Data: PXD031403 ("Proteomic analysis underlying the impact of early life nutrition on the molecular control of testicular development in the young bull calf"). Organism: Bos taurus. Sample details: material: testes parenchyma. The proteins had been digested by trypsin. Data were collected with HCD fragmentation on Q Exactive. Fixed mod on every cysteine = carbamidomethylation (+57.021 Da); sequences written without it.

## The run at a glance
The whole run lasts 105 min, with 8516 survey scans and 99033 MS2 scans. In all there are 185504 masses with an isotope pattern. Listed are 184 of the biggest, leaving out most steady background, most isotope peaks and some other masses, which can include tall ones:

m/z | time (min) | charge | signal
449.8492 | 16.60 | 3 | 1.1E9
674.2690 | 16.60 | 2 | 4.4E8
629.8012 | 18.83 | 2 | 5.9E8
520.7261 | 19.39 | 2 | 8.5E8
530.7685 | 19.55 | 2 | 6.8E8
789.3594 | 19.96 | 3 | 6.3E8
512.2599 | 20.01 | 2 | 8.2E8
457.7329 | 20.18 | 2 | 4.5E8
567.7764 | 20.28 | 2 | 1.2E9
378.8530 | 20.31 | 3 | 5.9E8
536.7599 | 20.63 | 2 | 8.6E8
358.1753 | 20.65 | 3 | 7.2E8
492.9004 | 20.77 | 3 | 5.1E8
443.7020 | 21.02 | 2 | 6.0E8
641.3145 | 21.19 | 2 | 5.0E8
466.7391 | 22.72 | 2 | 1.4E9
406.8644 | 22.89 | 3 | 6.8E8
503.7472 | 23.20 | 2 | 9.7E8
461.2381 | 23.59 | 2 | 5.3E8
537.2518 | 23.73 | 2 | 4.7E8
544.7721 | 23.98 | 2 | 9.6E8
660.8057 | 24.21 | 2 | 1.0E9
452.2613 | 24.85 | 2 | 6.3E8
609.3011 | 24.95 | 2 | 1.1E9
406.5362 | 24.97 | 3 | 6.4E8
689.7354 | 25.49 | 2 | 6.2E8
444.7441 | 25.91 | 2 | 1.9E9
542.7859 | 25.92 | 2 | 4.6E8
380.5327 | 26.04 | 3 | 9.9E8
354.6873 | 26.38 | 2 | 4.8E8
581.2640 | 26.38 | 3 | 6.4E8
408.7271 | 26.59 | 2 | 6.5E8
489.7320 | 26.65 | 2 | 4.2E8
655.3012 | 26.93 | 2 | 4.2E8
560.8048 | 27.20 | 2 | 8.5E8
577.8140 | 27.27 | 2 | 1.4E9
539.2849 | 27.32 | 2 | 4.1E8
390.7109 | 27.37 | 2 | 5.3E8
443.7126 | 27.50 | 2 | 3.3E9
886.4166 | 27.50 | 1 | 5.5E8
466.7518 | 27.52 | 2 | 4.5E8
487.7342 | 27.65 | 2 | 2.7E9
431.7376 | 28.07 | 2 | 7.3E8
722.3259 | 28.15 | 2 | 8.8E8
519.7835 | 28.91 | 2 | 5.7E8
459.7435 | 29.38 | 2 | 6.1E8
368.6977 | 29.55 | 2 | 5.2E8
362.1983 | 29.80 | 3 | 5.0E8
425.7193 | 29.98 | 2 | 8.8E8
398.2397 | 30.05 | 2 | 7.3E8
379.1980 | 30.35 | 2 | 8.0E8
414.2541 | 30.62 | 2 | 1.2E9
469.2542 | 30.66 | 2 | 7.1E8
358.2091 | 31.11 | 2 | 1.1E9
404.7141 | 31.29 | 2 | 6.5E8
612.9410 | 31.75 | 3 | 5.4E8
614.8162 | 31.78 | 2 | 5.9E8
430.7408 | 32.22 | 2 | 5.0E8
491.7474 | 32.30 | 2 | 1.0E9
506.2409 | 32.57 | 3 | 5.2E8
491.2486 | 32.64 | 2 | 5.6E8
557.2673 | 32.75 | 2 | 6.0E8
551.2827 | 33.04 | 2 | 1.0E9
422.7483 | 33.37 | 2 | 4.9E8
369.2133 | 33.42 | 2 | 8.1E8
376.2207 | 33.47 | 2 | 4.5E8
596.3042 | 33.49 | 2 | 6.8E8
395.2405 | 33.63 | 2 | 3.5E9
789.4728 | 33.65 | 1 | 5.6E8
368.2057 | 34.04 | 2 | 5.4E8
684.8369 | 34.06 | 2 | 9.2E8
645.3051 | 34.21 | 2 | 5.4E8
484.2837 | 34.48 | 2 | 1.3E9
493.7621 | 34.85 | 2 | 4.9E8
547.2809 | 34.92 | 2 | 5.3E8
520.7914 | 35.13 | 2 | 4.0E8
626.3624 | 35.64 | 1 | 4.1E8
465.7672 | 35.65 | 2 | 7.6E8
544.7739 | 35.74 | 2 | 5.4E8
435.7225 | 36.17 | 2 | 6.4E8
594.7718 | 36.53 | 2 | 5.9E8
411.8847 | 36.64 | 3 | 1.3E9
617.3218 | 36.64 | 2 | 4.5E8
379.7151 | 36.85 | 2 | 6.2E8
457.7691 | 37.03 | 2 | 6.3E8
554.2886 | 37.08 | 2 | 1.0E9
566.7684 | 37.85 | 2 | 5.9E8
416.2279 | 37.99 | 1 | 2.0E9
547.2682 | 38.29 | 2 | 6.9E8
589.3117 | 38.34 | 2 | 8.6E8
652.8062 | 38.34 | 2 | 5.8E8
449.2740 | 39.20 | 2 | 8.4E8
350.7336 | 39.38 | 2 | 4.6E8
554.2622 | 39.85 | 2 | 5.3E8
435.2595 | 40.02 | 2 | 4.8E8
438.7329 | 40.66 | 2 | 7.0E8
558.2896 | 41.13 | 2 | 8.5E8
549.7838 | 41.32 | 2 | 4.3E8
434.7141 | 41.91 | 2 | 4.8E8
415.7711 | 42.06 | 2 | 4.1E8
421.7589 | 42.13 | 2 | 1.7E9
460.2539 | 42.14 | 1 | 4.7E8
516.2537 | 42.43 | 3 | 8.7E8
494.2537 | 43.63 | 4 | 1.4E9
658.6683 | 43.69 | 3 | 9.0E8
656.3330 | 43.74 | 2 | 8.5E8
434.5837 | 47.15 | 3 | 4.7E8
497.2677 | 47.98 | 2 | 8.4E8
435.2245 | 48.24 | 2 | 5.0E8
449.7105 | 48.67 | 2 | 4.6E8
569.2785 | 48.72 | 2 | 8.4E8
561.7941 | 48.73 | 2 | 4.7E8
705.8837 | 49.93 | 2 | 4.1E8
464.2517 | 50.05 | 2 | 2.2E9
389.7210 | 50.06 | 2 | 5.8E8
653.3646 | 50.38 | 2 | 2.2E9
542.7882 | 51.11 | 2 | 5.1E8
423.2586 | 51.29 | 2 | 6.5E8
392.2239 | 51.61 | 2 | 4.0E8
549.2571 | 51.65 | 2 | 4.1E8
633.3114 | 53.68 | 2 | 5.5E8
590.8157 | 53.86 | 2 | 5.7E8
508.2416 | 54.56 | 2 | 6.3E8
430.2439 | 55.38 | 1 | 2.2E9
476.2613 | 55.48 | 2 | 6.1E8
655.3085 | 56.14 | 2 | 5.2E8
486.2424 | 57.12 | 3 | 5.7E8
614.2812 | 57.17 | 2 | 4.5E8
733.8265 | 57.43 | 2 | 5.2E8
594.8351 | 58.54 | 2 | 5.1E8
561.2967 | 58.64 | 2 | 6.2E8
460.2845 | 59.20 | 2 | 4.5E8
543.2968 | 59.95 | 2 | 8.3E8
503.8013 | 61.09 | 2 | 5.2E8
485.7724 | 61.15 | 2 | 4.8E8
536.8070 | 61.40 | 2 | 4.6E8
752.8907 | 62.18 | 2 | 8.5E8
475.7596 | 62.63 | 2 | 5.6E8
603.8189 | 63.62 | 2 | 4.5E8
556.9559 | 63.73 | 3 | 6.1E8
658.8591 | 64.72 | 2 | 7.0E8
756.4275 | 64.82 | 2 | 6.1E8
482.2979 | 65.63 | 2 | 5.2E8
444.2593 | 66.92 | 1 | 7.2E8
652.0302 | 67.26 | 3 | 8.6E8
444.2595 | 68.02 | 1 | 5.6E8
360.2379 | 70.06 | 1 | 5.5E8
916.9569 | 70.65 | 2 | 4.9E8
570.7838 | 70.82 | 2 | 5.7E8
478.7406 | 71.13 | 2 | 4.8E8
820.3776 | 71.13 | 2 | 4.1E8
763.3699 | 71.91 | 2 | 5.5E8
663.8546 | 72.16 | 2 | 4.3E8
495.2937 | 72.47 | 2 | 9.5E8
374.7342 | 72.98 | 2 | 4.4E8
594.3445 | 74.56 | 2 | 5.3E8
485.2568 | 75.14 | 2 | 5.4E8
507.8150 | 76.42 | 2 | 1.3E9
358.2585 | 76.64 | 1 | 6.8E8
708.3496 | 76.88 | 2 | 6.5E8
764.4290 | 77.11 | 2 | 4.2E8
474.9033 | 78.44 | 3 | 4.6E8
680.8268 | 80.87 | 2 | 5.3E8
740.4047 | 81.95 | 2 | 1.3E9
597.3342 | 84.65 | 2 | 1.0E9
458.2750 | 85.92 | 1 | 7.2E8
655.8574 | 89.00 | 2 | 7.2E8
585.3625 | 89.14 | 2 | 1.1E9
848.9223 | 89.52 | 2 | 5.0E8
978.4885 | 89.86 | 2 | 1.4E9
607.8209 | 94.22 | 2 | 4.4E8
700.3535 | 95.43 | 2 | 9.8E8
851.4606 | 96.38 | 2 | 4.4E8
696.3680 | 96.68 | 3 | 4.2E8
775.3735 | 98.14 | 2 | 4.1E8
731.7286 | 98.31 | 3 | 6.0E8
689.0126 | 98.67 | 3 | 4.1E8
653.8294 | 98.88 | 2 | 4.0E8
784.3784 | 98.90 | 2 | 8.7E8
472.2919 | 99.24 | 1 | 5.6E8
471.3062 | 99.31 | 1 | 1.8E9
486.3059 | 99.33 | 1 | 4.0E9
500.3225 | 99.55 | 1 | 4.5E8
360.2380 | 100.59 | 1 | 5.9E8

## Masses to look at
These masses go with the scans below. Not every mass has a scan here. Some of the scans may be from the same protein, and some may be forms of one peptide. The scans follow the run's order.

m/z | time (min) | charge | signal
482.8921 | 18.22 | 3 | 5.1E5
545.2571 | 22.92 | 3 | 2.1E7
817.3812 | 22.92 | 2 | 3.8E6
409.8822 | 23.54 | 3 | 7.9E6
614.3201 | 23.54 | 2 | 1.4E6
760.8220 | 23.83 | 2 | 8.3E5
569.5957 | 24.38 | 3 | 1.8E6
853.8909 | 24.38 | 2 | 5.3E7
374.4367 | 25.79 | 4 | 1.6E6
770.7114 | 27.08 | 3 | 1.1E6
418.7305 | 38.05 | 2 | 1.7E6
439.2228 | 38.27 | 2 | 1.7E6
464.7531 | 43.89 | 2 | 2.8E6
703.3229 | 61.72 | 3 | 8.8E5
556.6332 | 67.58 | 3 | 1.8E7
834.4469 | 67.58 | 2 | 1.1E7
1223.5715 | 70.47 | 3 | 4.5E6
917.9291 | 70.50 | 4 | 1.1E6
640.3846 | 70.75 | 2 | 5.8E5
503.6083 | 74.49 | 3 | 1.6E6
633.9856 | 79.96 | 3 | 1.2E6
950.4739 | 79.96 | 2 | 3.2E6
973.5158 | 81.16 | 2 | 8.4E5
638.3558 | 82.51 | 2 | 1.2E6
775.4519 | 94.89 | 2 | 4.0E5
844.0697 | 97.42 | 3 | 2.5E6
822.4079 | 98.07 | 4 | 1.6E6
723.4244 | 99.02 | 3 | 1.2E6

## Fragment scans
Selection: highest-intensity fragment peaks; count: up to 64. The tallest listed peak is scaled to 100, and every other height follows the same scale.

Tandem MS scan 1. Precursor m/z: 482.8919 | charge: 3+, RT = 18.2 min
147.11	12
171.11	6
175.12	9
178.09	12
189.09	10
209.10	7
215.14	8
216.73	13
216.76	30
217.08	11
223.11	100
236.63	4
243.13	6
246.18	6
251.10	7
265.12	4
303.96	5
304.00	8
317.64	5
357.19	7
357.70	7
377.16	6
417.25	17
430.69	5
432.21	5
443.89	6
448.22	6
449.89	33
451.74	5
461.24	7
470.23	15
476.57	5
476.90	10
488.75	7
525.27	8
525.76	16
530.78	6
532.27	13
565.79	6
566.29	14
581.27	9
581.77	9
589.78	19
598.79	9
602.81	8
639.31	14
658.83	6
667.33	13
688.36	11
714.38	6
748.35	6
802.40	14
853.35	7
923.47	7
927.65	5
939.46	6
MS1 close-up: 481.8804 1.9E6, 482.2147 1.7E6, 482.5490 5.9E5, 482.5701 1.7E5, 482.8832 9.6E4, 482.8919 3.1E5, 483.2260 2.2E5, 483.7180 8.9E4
Ion assignments:
- 147.11: y1
- 246.18: y2
- 417.25: y4
- 532.27: y5
- 688.36: y7
- 802.40: y8
- 939.46: y9
- 470.23: y9^2
- 598.79: y11^2
- 251.10: b2
- 525.76: y10-NH3^2
- 589.78: y11-H2O^2
- 223.11: a2
Best candidate: SYEQHNGVDGNVK [confident]

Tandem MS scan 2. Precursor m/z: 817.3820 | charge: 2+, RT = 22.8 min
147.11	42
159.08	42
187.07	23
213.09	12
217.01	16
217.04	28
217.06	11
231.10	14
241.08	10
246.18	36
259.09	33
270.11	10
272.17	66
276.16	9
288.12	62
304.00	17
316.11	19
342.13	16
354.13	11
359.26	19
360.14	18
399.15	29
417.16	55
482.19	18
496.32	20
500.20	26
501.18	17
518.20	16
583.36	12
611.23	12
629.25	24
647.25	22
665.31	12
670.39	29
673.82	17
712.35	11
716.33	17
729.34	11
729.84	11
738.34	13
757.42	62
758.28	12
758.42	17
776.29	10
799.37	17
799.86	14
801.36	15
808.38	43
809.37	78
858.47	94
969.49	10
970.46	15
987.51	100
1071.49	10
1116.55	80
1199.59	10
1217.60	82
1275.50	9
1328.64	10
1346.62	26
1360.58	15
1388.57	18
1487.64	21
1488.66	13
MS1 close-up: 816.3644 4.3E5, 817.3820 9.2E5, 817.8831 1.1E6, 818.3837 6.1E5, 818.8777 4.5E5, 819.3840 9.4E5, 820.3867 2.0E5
Ion assignments:
- 147.11: y1
- 246.18: y2
- 359.26: y3
- 496.32: y4
- 583.36: y5
- 670.39: y6
- 757.42: y7
- 858.47: y8
- 987.51: y9
- 1116.55: y10
- 1217.60: y11
- 1346.62: y12
- 673.82: y12^2
- 738.34: y13^2
- 159.08: b2
- 288.12: b3
- 417.16: b4
- 518.20: b5
- 647.25: b6
- 776.29: b7
- 1275.50: b12
- 1388.57: b13
- 1487.64: b14
- 969.49: y9-H2O
- 970.46: y9-NH3
- 1199.59: y11-H2O
- 1328.64: y12-H2O
- 665.31: y12-NH3^2
- 729.34: y13-H2O^2
- 729.84: y13-NH3^2
- 270.11: b3-H2O
- 399.15: b4-H2O
- 500.20: b5-H2O
- 629.25: b6-H2O
- 758.28: b7-H2O
- 1360.58: a13
- 808.38: p-H2O^2
- 187.07: internal GE
- 213.09: internal ET-H2O
- 231.10: internal ET
- 241.08: internal EE-H2O
- 259.09: internal EE
- 316.11: internal GEE
- 342.13: internal EET-H2O
- 360.14: internal EET
Best candidate: TGEETEETSSSHLVK [confident]

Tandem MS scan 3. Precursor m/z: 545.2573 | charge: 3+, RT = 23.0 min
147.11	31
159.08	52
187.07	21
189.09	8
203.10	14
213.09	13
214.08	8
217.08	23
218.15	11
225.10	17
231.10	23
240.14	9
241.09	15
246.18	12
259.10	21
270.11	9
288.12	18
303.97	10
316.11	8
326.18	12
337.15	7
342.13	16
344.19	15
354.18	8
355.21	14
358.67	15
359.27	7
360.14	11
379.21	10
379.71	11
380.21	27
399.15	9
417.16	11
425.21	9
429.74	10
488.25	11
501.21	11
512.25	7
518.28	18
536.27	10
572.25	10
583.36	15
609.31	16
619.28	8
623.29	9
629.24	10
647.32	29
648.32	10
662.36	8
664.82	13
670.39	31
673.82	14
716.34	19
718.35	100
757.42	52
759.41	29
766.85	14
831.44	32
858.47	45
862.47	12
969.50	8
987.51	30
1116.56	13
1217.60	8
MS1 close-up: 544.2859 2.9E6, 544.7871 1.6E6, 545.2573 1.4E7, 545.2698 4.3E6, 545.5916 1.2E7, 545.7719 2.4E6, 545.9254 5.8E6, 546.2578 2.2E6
The same neutral mass as scan 2, at another charge and at about the same time. Shared peaks include that scan's y5, y6, y7, y8, y9, y10, y11 and y12^2.
Ion assignments:
- 147.11: y1
- 246.18: y2
- 359.27: y3
- 583.36: y5
- 670.39: y6
- 757.42: y7
- 379.21: y7^2
- 858.47: y8
- 429.74: y8^2
- 987.51: y9
- 1116.56: y10
- 1217.60: y11
- 609.31: y11^2
- 673.82: y12^2
- 766.85: y14^2
- 159.08: b2
- 288.12: b3
- 417.16: b4
- 969.50: y9-H2O
- 664.82: y12-H2O^2
- 270.11: b3-H2O
- 399.15: b4-H2O
- 629.24: b6-H2O
- 316.11: internal GEE
- 342.13: internal EET-H2O
- 360.14: internal EET
- 425.21: internal SSHL
Best candidate: TGEETEETSSSHLVK [confident]

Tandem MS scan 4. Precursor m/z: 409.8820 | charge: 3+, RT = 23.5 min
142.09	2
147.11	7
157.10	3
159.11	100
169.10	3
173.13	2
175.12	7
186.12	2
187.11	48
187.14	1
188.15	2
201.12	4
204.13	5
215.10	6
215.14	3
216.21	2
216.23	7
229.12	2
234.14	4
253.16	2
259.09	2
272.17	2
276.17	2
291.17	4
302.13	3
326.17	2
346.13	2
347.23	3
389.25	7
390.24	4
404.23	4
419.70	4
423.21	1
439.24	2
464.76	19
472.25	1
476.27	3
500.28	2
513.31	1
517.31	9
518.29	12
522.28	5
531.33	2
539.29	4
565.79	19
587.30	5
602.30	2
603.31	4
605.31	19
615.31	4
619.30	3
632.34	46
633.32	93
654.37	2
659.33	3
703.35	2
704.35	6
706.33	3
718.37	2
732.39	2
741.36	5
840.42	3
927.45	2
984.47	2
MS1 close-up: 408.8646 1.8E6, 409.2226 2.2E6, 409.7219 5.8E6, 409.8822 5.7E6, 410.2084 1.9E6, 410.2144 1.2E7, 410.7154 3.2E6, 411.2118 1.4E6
Ion assignments:
- 147.11: y1
- 204.13: y2
- 291.17: y3
- 390.24: y4
- 659.33: y7
- 464.76: y9^2
- 522.28: y10^2
- 565.79: y11^2
- 419.70: b8^2
- 186.12: y2-H2O
- 187.11: y2-NH3
- 157.10: a2
- 302.13: internal DVS
- 472.25: internal SDLR
Best candidate: PSDLRPGDVSGK [probable]

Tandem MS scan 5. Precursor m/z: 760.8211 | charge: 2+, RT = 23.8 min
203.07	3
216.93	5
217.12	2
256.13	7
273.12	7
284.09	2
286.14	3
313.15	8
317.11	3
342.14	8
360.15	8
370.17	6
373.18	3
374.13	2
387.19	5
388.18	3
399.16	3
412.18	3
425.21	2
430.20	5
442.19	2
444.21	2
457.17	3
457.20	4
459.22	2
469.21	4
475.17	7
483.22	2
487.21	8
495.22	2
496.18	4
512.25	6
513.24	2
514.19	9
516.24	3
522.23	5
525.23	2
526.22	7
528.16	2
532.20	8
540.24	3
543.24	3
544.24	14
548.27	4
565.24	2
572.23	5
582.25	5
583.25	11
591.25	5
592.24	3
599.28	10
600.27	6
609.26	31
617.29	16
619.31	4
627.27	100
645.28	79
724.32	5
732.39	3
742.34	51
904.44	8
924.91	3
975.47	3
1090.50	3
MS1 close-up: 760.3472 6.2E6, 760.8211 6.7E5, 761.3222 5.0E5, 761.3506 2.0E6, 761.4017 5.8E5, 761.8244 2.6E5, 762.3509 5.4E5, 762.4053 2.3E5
Ion assignments:
- 548.27: y5
- 619.31: y6
- 732.39: y7
- 904.44: y9
- 975.47: y10
- 1090.50: y11
- 387.19: y3-NH3
- 444.21: y9-NH3^2
- 284.09: b3-H2O
- 528.16: b5-H2O
Best candidate: EGDEDAGDLAGSQEK [probable]

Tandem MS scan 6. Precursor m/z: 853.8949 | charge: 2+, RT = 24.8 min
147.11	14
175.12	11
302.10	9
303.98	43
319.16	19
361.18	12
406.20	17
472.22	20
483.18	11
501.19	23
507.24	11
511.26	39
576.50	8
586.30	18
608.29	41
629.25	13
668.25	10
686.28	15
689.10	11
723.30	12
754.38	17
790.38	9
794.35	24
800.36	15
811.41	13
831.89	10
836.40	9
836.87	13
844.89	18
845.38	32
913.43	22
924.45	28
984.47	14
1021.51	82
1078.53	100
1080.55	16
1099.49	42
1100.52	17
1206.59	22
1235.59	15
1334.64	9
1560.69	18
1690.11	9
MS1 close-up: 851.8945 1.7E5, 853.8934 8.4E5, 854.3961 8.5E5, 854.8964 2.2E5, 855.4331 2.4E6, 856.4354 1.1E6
Ion assignments:
- 147.11: y1
- 319.16: y3
- 406.20: y4
- 507.24: y5
- 608.29: y6
- 723.30: y7
- 794.35: y8
- 1235.59: y12
- 472.22: b4
- 800.36: b7
- 913.43: b8
- 984.47: b9
- 1099.49: b10
- 1560.69: b15
- 844.89: p-H2O^2
- 845.38: p-NH3^2
Best candidate: AREDAQEIADTTSGDK [confident]

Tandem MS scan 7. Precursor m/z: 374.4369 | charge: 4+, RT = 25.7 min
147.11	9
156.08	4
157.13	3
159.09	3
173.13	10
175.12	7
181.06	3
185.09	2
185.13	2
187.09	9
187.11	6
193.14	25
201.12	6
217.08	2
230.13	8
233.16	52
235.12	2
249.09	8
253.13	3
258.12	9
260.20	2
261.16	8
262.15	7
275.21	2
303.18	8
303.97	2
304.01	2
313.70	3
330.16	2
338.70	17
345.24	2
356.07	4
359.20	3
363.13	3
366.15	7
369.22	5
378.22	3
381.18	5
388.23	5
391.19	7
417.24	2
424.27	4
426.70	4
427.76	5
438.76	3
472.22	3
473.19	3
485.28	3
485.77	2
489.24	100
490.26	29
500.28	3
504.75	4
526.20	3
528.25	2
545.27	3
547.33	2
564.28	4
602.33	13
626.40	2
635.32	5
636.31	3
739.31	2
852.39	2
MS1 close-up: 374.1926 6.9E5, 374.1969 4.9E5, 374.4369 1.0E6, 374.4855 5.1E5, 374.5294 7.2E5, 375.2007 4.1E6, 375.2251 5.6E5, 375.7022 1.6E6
Ion assignments:
- 147.11: y1
- 275.21: y2
- 626.40: y5
- 313.70: y5^2
- 378.22: y6^2
- 427.76: y7^2
- 485.28: y8^2
- 249.09: b2
- 363.13: b3
- 526.20: b4
- 369.22: y6-H2O^2
- 185.09: b2-CH4SO
Best candidate: M(ox)TNYDVEHTIKK [probable]

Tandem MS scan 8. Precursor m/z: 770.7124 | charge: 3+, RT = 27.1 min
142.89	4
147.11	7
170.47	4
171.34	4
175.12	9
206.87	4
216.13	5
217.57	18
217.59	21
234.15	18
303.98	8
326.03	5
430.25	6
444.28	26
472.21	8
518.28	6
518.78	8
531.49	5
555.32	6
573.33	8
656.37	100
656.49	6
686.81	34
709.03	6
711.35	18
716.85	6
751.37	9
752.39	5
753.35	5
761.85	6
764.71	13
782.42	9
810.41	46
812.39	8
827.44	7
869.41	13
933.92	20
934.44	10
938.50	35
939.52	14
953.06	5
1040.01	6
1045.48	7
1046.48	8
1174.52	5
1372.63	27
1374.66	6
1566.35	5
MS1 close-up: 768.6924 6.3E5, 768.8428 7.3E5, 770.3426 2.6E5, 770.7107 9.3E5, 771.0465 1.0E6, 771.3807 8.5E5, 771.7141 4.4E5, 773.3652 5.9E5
Ion assignments:
- 147.11: y1
- 234.15: y2
- 444.28: y4
- 573.33: y5
- 1045.48: y9
- 1174.52: y10
- 1372.63: y12
- 686.81: y12^2
- 472.21: b4
- 711.35: b7
- 810.41: b8
- 938.50: b9
- 518.28: b10^2
- 869.41: b16^2
- 933.92: b17^2
- 216.13: y2-H2O
- 555.32: y5-H2O
- 782.42: a8
- 764.71: p-H2O^3
- 1046.48: y9 13C
Best candidate: ADREPAAVKPTENNEDEPISK [confident]

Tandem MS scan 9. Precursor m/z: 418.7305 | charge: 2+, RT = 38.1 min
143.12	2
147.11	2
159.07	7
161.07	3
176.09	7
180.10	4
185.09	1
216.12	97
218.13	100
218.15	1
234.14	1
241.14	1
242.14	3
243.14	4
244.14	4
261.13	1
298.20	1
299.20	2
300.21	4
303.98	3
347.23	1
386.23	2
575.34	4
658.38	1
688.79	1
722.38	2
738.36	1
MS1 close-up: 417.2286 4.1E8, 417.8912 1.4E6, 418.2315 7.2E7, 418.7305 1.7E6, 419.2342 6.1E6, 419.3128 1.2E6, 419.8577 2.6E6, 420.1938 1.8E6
Ion assignments:
- 147.11: y1
- 234.14: y2
- 347.23: y3
- 575.34: y5
Best candidate: NFVELSK [probable]

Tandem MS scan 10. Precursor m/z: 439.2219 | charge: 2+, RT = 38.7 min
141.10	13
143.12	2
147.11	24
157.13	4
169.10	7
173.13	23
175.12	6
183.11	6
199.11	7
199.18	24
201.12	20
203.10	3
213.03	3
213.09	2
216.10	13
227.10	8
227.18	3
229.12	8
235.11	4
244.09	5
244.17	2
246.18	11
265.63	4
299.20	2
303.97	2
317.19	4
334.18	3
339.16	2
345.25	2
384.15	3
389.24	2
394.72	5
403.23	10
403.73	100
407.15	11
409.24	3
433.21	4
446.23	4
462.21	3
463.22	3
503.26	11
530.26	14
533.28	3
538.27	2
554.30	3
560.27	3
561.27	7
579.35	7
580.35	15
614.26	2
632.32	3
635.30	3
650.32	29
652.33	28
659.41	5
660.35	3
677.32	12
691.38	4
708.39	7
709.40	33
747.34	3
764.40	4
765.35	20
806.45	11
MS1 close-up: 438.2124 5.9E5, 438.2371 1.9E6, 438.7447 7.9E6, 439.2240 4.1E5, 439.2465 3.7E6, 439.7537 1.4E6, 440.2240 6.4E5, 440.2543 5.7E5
Ion assignments:
- 147.11: y1
- 433.21: y5
- 530.26: y6
- 265.63: y6^2
- 677.32: y7
- 339.16: y7^2
- 201.12: b2
- 183.11: b2-H2O
- 173.13: a2
Best candidate: SIFPGGGDK [unlikely]

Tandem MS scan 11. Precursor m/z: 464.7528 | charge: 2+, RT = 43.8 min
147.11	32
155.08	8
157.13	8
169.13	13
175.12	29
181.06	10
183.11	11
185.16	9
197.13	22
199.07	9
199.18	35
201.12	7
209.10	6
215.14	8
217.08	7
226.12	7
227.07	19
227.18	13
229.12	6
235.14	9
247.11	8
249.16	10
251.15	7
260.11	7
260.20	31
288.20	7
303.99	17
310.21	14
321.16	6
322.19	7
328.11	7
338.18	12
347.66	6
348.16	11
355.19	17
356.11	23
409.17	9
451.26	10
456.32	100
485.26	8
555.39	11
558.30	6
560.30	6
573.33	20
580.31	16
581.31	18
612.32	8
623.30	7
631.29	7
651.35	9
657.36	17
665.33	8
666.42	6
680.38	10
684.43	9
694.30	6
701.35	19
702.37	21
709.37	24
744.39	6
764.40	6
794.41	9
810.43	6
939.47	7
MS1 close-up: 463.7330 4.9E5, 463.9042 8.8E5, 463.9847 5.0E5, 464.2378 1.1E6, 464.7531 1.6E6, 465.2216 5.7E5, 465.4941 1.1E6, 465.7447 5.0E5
Ion assignments:
- 147.11: y1
- 260.20: y2
- 456.32: y4
- 555.39: y5
- 684.43: y6
- 666.42: y6-H2O
- 227.07: b2-H2O
- 356.11: b3-H2O
- 217.08: a2
- 310.21: internal PVL
Best candidate: EDEVPVLK [confident]

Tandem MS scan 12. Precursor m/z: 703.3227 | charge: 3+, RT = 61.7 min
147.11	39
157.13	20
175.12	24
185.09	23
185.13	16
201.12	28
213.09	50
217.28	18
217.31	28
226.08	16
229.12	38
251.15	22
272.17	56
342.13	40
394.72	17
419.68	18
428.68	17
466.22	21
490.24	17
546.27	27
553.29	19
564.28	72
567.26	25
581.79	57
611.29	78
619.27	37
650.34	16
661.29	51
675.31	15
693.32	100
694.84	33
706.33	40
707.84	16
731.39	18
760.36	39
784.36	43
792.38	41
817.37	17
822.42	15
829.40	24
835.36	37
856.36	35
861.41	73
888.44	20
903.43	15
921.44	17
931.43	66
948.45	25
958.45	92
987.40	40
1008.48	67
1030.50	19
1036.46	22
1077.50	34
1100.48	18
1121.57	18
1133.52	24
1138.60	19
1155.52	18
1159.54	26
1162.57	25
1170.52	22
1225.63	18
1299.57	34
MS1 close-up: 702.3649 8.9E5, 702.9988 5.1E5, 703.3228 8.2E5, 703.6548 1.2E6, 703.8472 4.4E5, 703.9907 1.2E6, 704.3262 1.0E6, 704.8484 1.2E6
Ion assignments:
- 175.12: y1
- 546.27: y5
- 661.29: y6
- 760.36: y7
- 861.41: y8
- 1008.48: y9
- 1121.57: y10
- 856.36: b8
- 428.68: b8^2
- 987.40: b9
- 1100.48: b10
- 903.43: y17-H2O^2
- 419.68: b8-H2O^2
Best candidate: M(ox)HSPQTSAMLFTVDNEAGR [probable]

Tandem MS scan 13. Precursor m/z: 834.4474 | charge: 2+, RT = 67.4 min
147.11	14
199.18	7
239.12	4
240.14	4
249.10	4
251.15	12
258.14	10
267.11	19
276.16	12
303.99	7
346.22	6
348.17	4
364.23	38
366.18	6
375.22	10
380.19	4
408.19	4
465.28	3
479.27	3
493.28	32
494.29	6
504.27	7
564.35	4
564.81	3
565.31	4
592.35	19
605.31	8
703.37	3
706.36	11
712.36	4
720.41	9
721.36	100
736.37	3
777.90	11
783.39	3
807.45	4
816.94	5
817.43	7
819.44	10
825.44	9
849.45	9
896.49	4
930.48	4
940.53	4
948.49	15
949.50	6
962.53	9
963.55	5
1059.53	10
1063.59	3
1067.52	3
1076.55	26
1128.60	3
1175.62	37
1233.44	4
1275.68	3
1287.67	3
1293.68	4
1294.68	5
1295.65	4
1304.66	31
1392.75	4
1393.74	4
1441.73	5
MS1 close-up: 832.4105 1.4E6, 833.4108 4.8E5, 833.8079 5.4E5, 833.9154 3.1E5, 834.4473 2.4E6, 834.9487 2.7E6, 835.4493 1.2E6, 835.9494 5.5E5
Ion assignments:
- 147.11: y1
- 276.16: y2
- 375.22: y3
- 504.27: y4
- 605.31: y5
- 706.36: y6
- 819.44: y7
- 948.49: y8
- 1076.55: y9
- 1175.62: y10
- 1304.66: y11
- 1441.73: y12
- 721.36: y12^2
- 777.90: y13^2
- 364.23: b3
- 493.28: b4
- 592.35: b5
- 720.41: b6
- 849.45: b7
- 962.53: b8
- 1063.59: b9
- 1293.68: b11
- 1392.75: b12
- 258.14: y2-H2O
- 930.48: y8-H2O
- 1059.53: y9-NH3
- 712.36: y12-H2O^2
- 346.22: b3-H2O
- 703.37: b6-NH3
- 199.18: a2
- 465.28: a4
- 564.35: a5
- 825.44: p-H2O^2
- 239.12: internal HE-CO
- 249.10: internal HE-H2O
- 251.15: internal LH
- 267.11: internal HE
- 348.17: internal HEV-H2O
- 366.18: internal HEV
- 380.19: internal LHE
- 1294.68: b11 13C
Best candidate: LLHEVQELTTEVEK [confident]

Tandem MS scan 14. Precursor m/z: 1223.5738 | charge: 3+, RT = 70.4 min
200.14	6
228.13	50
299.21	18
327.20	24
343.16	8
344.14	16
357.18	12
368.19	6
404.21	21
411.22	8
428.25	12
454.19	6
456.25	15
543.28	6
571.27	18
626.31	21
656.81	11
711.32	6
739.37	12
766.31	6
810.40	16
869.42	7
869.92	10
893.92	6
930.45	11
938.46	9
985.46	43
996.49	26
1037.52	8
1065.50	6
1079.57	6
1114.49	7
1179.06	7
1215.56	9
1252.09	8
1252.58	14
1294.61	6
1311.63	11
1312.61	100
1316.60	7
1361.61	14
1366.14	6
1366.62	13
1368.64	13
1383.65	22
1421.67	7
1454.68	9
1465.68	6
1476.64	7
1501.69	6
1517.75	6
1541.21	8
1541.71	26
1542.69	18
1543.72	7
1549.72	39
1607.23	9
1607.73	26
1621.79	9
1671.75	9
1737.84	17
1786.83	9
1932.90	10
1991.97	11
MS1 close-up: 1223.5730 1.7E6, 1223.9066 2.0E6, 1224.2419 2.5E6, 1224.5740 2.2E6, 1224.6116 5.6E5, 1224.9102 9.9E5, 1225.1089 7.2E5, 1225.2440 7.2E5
Ion assignments:
- 411.22: y3
- 626.31: y5
- 985.46: y8
- 1215.56: y10
- 1312.61: y11
- 656.81: y11^2
- 1383.65: y12
- 1454.68: y13
- 1541.71: y14
- 1737.84: y16
- 869.42: y16^2
- 1316.60: y24^2
- 1465.68: y27^2
- 1549.72: y29^2
- 1607.23: y30^2
- 1671.75: y31^2
- 228.13: b3
- 327.20: b4
- 456.25: b5
- 571.27: b6
- 739.37: b8
- 810.40: b9
- 938.46: b10
- 1037.52: b11
- 1179.06: b24^2
- 1294.61: y11-H2O
- 1366.62: y12-NH3
- 1541.21: y29-NH3^2
- 200.14: a3
- 299.21: a4
- 428.25: a5
- 543.28: a6
- 344.14: internal VED
- 357.18: internal QVE
- 368.19: internal PAAQ
- 869.92: y16^2 13C
- 1607.73: y30^2 13C
Best candidate: GGIVEDPAAQVEGQDHAQEPVSAAPTEPFDNTTYK [confident]

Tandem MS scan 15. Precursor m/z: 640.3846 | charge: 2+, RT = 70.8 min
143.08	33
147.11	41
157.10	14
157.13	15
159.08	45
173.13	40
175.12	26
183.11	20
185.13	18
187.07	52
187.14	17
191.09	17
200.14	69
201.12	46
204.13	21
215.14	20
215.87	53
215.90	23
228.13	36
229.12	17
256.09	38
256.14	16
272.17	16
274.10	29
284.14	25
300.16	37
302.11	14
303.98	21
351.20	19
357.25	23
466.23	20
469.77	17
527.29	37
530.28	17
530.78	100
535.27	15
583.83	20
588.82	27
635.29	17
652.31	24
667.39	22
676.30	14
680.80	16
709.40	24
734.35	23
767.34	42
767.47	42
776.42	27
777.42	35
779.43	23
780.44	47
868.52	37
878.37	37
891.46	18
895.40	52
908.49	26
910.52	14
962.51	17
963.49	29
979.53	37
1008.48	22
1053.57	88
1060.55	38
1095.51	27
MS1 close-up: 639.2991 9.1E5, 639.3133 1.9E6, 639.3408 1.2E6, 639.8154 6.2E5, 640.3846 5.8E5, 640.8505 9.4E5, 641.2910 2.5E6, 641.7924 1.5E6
Ion assignments:
- 147.11: y1
- 357.25: y3
- 868.52: y8
- 157.10: b2
- 228.13: b3
- 200.14: a3
Best candidate: VGAALTPELAPIK [probable]
Probable second peptide in the scan: DASLQDWDFGK, 2+, precursor 641.29. Ions: b2 187.07, y2 204.13, b3 274.10, y3 351.20, y4 466.23, y5 652.31, y6 767.34, y7 895.40, y8 1008.48, y9 1095.51

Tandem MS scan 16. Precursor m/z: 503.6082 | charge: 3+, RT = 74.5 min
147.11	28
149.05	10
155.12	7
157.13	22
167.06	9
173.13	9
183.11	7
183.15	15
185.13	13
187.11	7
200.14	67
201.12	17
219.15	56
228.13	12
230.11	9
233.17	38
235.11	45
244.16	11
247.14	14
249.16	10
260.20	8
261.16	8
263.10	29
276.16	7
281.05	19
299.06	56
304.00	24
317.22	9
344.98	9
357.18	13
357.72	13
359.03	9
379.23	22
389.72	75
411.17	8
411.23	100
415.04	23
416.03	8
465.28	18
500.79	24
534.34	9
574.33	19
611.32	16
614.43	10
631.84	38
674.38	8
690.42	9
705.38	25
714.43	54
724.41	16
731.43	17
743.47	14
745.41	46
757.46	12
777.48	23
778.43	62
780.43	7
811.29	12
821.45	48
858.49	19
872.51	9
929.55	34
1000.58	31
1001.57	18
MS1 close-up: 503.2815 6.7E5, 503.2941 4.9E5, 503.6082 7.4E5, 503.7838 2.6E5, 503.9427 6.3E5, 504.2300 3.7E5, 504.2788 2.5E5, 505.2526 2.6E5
Ion assignments:
- 147.11: y1
- 260.20: y2
- 614.43: y5
- 743.47: y6
- 872.51: y7
- 929.55: y8
- 465.28: y8^2
- 1000.58: y9
- 500.79: y9^2
- 574.33: y10^2
- 631.84: y11^2
- 705.38: y12^2
- 247.14: b2
- 219.15: a2
Best candidate: VFDFAGEEVRVIK [confident]

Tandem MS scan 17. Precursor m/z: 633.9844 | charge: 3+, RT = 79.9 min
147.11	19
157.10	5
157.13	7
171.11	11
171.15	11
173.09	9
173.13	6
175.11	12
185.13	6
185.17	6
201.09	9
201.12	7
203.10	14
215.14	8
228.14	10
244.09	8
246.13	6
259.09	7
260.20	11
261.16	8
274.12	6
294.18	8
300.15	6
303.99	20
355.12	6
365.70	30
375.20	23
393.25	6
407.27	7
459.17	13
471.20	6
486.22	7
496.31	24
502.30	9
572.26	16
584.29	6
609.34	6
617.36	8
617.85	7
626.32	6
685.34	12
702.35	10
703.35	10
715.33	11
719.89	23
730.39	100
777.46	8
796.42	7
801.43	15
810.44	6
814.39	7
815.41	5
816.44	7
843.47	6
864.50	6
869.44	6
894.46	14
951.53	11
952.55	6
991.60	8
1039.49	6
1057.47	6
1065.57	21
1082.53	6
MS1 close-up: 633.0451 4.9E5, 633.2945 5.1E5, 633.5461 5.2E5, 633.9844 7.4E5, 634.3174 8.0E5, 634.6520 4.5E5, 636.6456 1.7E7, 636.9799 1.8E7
Ion assignments:
- 147.11: y1
- 260.20: y2
- 502.30: y4
- 730.39: y6
- 365.70: y6^2
- 843.47: y7
- 201.09: b2
- 459.17: b4
- 572.26: b5
- 685.34: b6
- 814.39: b7
- 1057.47: b9
- 173.09: a2
- 486.22: internal LEDQ
- 584.29: internal PMQNL
Best candidate: AEEEILEDQLPMQNLK [confident]

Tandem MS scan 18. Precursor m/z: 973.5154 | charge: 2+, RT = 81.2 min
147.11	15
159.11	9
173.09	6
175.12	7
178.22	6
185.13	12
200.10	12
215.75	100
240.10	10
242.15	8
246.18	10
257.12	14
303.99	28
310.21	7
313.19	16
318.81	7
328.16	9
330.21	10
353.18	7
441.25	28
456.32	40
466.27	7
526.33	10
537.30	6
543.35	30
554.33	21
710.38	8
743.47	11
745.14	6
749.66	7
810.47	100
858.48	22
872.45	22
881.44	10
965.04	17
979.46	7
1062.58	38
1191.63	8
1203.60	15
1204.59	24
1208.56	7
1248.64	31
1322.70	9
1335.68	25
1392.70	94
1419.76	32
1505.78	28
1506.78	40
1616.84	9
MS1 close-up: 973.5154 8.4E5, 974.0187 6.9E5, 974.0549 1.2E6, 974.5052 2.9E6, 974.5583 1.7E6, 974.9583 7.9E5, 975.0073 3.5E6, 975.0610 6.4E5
Ion assignments:
- 147.11: y1
- 246.18: y2
- 456.32: y4
- 543.35: y5
- 743.47: y7
- 858.48: y8
- 1062.58: y10
- 1191.63: y11
- 1248.64: y12
- 1335.68: y13
- 1392.70: y14
- 1505.78: y15
- 881.44: y17^2
- 185.13: b2
- 313.19: b3
- 441.25: b4
- 554.33: b5
- 1616.84: y16-NH3
- 872.45: y17-H2O^2
- 537.30: b5-NH3
- 526.33: a5
- 200.10: internal AQ
- 242.15: internal QL
- 257.12: internal QQ
- 310.21: internal PLV
- 328.16: internal AQQ
- 1506.78: y15 13C
Best candidate: IAQQLGSGEGFDSISPLVK [confident]

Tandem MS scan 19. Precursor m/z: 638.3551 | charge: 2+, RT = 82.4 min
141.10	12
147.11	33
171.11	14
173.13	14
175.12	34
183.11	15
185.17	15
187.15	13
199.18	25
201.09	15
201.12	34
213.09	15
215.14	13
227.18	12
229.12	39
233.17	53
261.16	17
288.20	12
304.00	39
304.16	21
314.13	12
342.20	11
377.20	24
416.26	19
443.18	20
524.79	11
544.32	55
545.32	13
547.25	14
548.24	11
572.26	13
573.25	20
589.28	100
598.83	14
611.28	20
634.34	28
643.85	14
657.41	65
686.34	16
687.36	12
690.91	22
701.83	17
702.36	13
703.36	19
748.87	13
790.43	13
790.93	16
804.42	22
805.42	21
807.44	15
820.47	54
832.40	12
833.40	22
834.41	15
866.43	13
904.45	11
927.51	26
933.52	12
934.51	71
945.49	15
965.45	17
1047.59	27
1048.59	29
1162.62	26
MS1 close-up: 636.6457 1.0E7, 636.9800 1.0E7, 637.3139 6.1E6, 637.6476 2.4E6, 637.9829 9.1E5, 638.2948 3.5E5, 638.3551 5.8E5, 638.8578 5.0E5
Ion assignments:
- 175.12: y1
- 288.20: y2
- 416.26: y3
- 544.32: y4
- 657.41: y5
- 820.47: y6
- 934.51: y7
- 1047.59: y8
- 1162.62: y9
- 229.12: b2
- 342.20: b3
- 201.12: a2
- 1048.59: y8 13C
Best candidate: IDLNYLQQLR [confident]

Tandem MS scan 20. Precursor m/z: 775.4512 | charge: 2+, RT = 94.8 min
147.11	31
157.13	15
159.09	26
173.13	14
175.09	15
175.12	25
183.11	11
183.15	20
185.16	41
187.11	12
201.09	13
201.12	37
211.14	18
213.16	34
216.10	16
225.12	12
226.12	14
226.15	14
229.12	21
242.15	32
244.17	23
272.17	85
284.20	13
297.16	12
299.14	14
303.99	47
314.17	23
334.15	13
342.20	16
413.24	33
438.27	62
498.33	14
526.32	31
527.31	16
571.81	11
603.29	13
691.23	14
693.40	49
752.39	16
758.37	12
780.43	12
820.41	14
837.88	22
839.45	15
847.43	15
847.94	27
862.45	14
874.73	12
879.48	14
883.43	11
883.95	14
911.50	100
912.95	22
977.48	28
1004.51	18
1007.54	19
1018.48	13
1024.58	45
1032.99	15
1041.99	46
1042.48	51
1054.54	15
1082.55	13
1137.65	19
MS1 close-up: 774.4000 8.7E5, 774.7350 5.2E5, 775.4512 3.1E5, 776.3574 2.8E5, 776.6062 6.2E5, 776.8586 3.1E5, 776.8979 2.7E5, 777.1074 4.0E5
Ion assignments:
- 175.12: y1
- 272.17: y2
- 911.50: y8
- 1024.58: y9
- 1137.65: y10
- 213.16: b2
- 342.20: b3
- 413.24: b4
- 526.32: b5
- 1007.54: y9-NH3
- 185.16: a2
- 498.33: a5
- 314.17: internal LEA
- 438.27: internal PLVQ
Best candidate: VLEAILPLVQSDPR [confident]

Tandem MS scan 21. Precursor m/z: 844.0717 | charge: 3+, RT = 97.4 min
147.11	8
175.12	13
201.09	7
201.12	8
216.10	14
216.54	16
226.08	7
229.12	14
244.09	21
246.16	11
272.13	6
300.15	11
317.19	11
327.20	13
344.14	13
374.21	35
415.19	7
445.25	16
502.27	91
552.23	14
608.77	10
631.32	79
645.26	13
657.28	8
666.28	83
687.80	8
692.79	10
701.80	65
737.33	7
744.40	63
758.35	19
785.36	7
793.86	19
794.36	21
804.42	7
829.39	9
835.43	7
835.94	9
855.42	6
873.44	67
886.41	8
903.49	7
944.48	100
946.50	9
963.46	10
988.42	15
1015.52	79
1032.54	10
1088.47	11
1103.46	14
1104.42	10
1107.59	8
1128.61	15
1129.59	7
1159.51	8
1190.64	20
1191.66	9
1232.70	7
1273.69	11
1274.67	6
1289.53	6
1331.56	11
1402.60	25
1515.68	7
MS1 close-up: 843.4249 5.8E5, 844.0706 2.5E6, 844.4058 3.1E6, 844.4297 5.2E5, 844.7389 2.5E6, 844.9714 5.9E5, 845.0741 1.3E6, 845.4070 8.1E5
Ion assignments:
- 175.12: y1
- 246.16: y2
- 317.19: y3
- 374.21: y4
- 445.25: y5
- 502.27: y6
- 631.32: y7
- 744.40: y8
- 873.44: y9
- 944.48: y10
- 1015.52: y11
- 1128.61: y12
- 244.09: b2
- 988.42: b9
- 552.23: b10^2
- 608.77: b11^2
- 1331.56: b12
- 666.28: b12^2
- 1402.60: b13
- 701.80: b13^2
- 1515.68: b14
- 758.35: b14^2
- 793.86: b15^2
- 829.39: b16^2
- 855.42: y9-H2O
- 226.08: b2-H2O
- 657.28: b12-H2O^2
- 692.79: b13-H2O^2
- 216.10: a2
- 201.09: internal AE
- 201.12: internal DI-CO
- 229.12: internal DI
- 272.13: internal AAE
- 300.15: internal LDA
- 327.20: internal ALAA
- 344.14: internal DDI
- 415.19: internal DLDA
- 794.36: b15^2 13C
Best candidate: NEDSAKDDIDLDALAAEIEGAGAAR [confident]

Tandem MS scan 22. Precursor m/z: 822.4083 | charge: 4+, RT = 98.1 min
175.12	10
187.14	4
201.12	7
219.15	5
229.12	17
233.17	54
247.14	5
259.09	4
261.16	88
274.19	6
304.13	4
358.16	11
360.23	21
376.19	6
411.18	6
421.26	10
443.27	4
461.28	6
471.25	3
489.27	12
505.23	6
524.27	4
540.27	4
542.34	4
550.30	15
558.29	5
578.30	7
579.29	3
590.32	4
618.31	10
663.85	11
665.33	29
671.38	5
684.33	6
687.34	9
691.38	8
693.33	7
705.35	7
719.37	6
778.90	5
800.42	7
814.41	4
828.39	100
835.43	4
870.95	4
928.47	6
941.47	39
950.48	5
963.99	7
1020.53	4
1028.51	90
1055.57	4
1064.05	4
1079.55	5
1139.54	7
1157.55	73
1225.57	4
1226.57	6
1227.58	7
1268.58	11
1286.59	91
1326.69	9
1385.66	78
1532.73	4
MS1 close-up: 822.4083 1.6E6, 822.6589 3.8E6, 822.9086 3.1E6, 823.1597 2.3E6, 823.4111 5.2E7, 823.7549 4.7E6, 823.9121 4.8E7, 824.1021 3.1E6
Ion assignments:
- 578.30: y5
- 691.38: y6
- 950.48: y8
- 1079.55: y19^2
- 814.41: y14-H2O^2
- 705.35: b12-H2O^2
Best candidate: QLHEQAM(ox)QFGQLLTHLDTTQQMIACSLK [possible]

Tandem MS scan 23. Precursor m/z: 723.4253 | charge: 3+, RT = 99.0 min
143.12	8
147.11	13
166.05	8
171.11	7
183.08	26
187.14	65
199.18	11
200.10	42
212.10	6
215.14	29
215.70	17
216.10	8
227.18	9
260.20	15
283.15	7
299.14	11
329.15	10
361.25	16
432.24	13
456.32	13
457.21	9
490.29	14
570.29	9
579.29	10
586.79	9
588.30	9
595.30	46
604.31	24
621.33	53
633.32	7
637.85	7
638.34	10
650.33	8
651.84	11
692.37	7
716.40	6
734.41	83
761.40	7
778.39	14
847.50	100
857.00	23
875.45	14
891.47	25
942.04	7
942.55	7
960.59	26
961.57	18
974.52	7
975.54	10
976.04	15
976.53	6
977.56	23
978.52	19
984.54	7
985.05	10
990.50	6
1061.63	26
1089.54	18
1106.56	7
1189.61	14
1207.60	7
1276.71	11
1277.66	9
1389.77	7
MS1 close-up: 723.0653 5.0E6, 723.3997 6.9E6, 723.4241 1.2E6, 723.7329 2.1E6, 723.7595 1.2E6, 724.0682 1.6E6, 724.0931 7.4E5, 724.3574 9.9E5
Against scan 11, this peptide measures about 1239.76 Da heavier. Shared peaks include scan 11's y1, y2 and y4.
Ion assignments:
- 147.11: y1
- 260.20: y2
- 456.32: y4
- 1389.77: y12
- 857.00: y15^2
- 942.04: y17^2
- 977.56: y18^2
- 215.14: b2
- 734.41: b14-NH3^2
- 187.14: a2
Best candidate: TLAGLPLLVAYKEDEVPVLK [probable]

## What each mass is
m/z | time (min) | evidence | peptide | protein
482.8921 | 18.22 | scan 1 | SYEQHNGVDGNVK | MTA1
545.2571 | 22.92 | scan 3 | TGEETEETSSSHLVK | CFDP1
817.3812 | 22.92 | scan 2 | TGEETEETSSSHLVK | CFDP1
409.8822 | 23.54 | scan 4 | PSDLRPGDVSGK | -
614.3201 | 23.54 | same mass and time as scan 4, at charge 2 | PSDLRPGDVSGK | -
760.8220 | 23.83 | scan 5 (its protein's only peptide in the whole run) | EGDEDAGDLAGSQEK | SH3BGR (rests on one peptide)
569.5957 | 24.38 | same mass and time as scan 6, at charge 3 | AREDAQEIADTTSGDK | a variant or close relative of ANXA6
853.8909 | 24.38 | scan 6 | AREDAQEIADTTSGDK | a variant or close relative of ANXA6
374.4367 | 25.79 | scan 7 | M(ox)TNYDVEHTIKK | ANXA6
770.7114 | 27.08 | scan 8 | ADREPAAVKPTENNEDEPISK | EIF5B
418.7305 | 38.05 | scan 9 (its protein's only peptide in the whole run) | NFVELSK | TRANK1 (rests on one peptide)
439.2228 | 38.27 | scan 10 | SIFPGGGDK (only a guess) | PAK3, if the peptide is right
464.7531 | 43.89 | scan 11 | EDEVPVLK | EIF5B
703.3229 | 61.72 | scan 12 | M(ox)HSPQTSAMLFTVDNEAGR | AARS1
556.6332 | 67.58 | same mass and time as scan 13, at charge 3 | LLHEVQELTTEVEK | DCTN2
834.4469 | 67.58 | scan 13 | LLHEVQELTTEVEK | DCTN2
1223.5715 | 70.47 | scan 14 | GGIVEDPAAQVEGQDHAQEPVSAAPTEPFDNTTYK | NDUFV3
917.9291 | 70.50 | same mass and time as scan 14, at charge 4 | GGIVEDPAAQVEGQDHAQEPVSAAPTEPFDNTTYK | NDUFV3
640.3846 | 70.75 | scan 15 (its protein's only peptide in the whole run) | VGAALTPELAPIK | TFPT (rests on one peptide)
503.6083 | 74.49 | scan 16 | VFDFAGEEVRVIK | CFDP1
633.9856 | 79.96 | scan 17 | AEEEILEDQLPMQNLK | NDUFV3
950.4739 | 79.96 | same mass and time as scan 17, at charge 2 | AEEEILEDQLPMQNLK | NDUFV3
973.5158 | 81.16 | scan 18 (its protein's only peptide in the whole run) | IAQQLGSGEGFDSISPLVK | LRIF1 (rests on one peptide)
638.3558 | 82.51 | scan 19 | IDLNYLQQLR | NIT1
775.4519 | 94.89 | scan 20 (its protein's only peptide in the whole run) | VLEAILPLVQSDPR | RAPGEF1 (rests on one peptide)
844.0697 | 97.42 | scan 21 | NEDSAKDDIDLDALAAEIEGAGAAR | EIF5B
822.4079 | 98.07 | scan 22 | QLHEQAM(ox)QFGQLLTHLDTTQQMIACSLK (uncertain) | DCTN2, if the peptide is right
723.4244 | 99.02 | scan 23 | TLAGLPLLVAYKEDEVPVLK | EIF5B

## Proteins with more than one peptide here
- Scans 2, 3 and 16: 2 peptides of Craniofacial development protein 1 (CFDP1, Q8HXY9). These scans cover residues 134-148 and 166-178 of its 297 residues.
- Scans 6 and 7: 2 peptides of Annexin A6 (ANXA6, P79134) or of its close relatives.
- Scans 8, 11, 21 and 23: 4 peptides of Eukaryotic translation initiation factor 5B (EIF5B, F1N6Y7). These scans cover residues 9-33, 74-94 and 940-959 of its 1223 residues.
- Scans 14 and 17: 2 peptides of NADH:ubiquinone oxidoreductase subunit V3 (NDUFV3, A0A3Q1N7L1). These scans cover residues 404-419 and 442-476 of its 512 residues.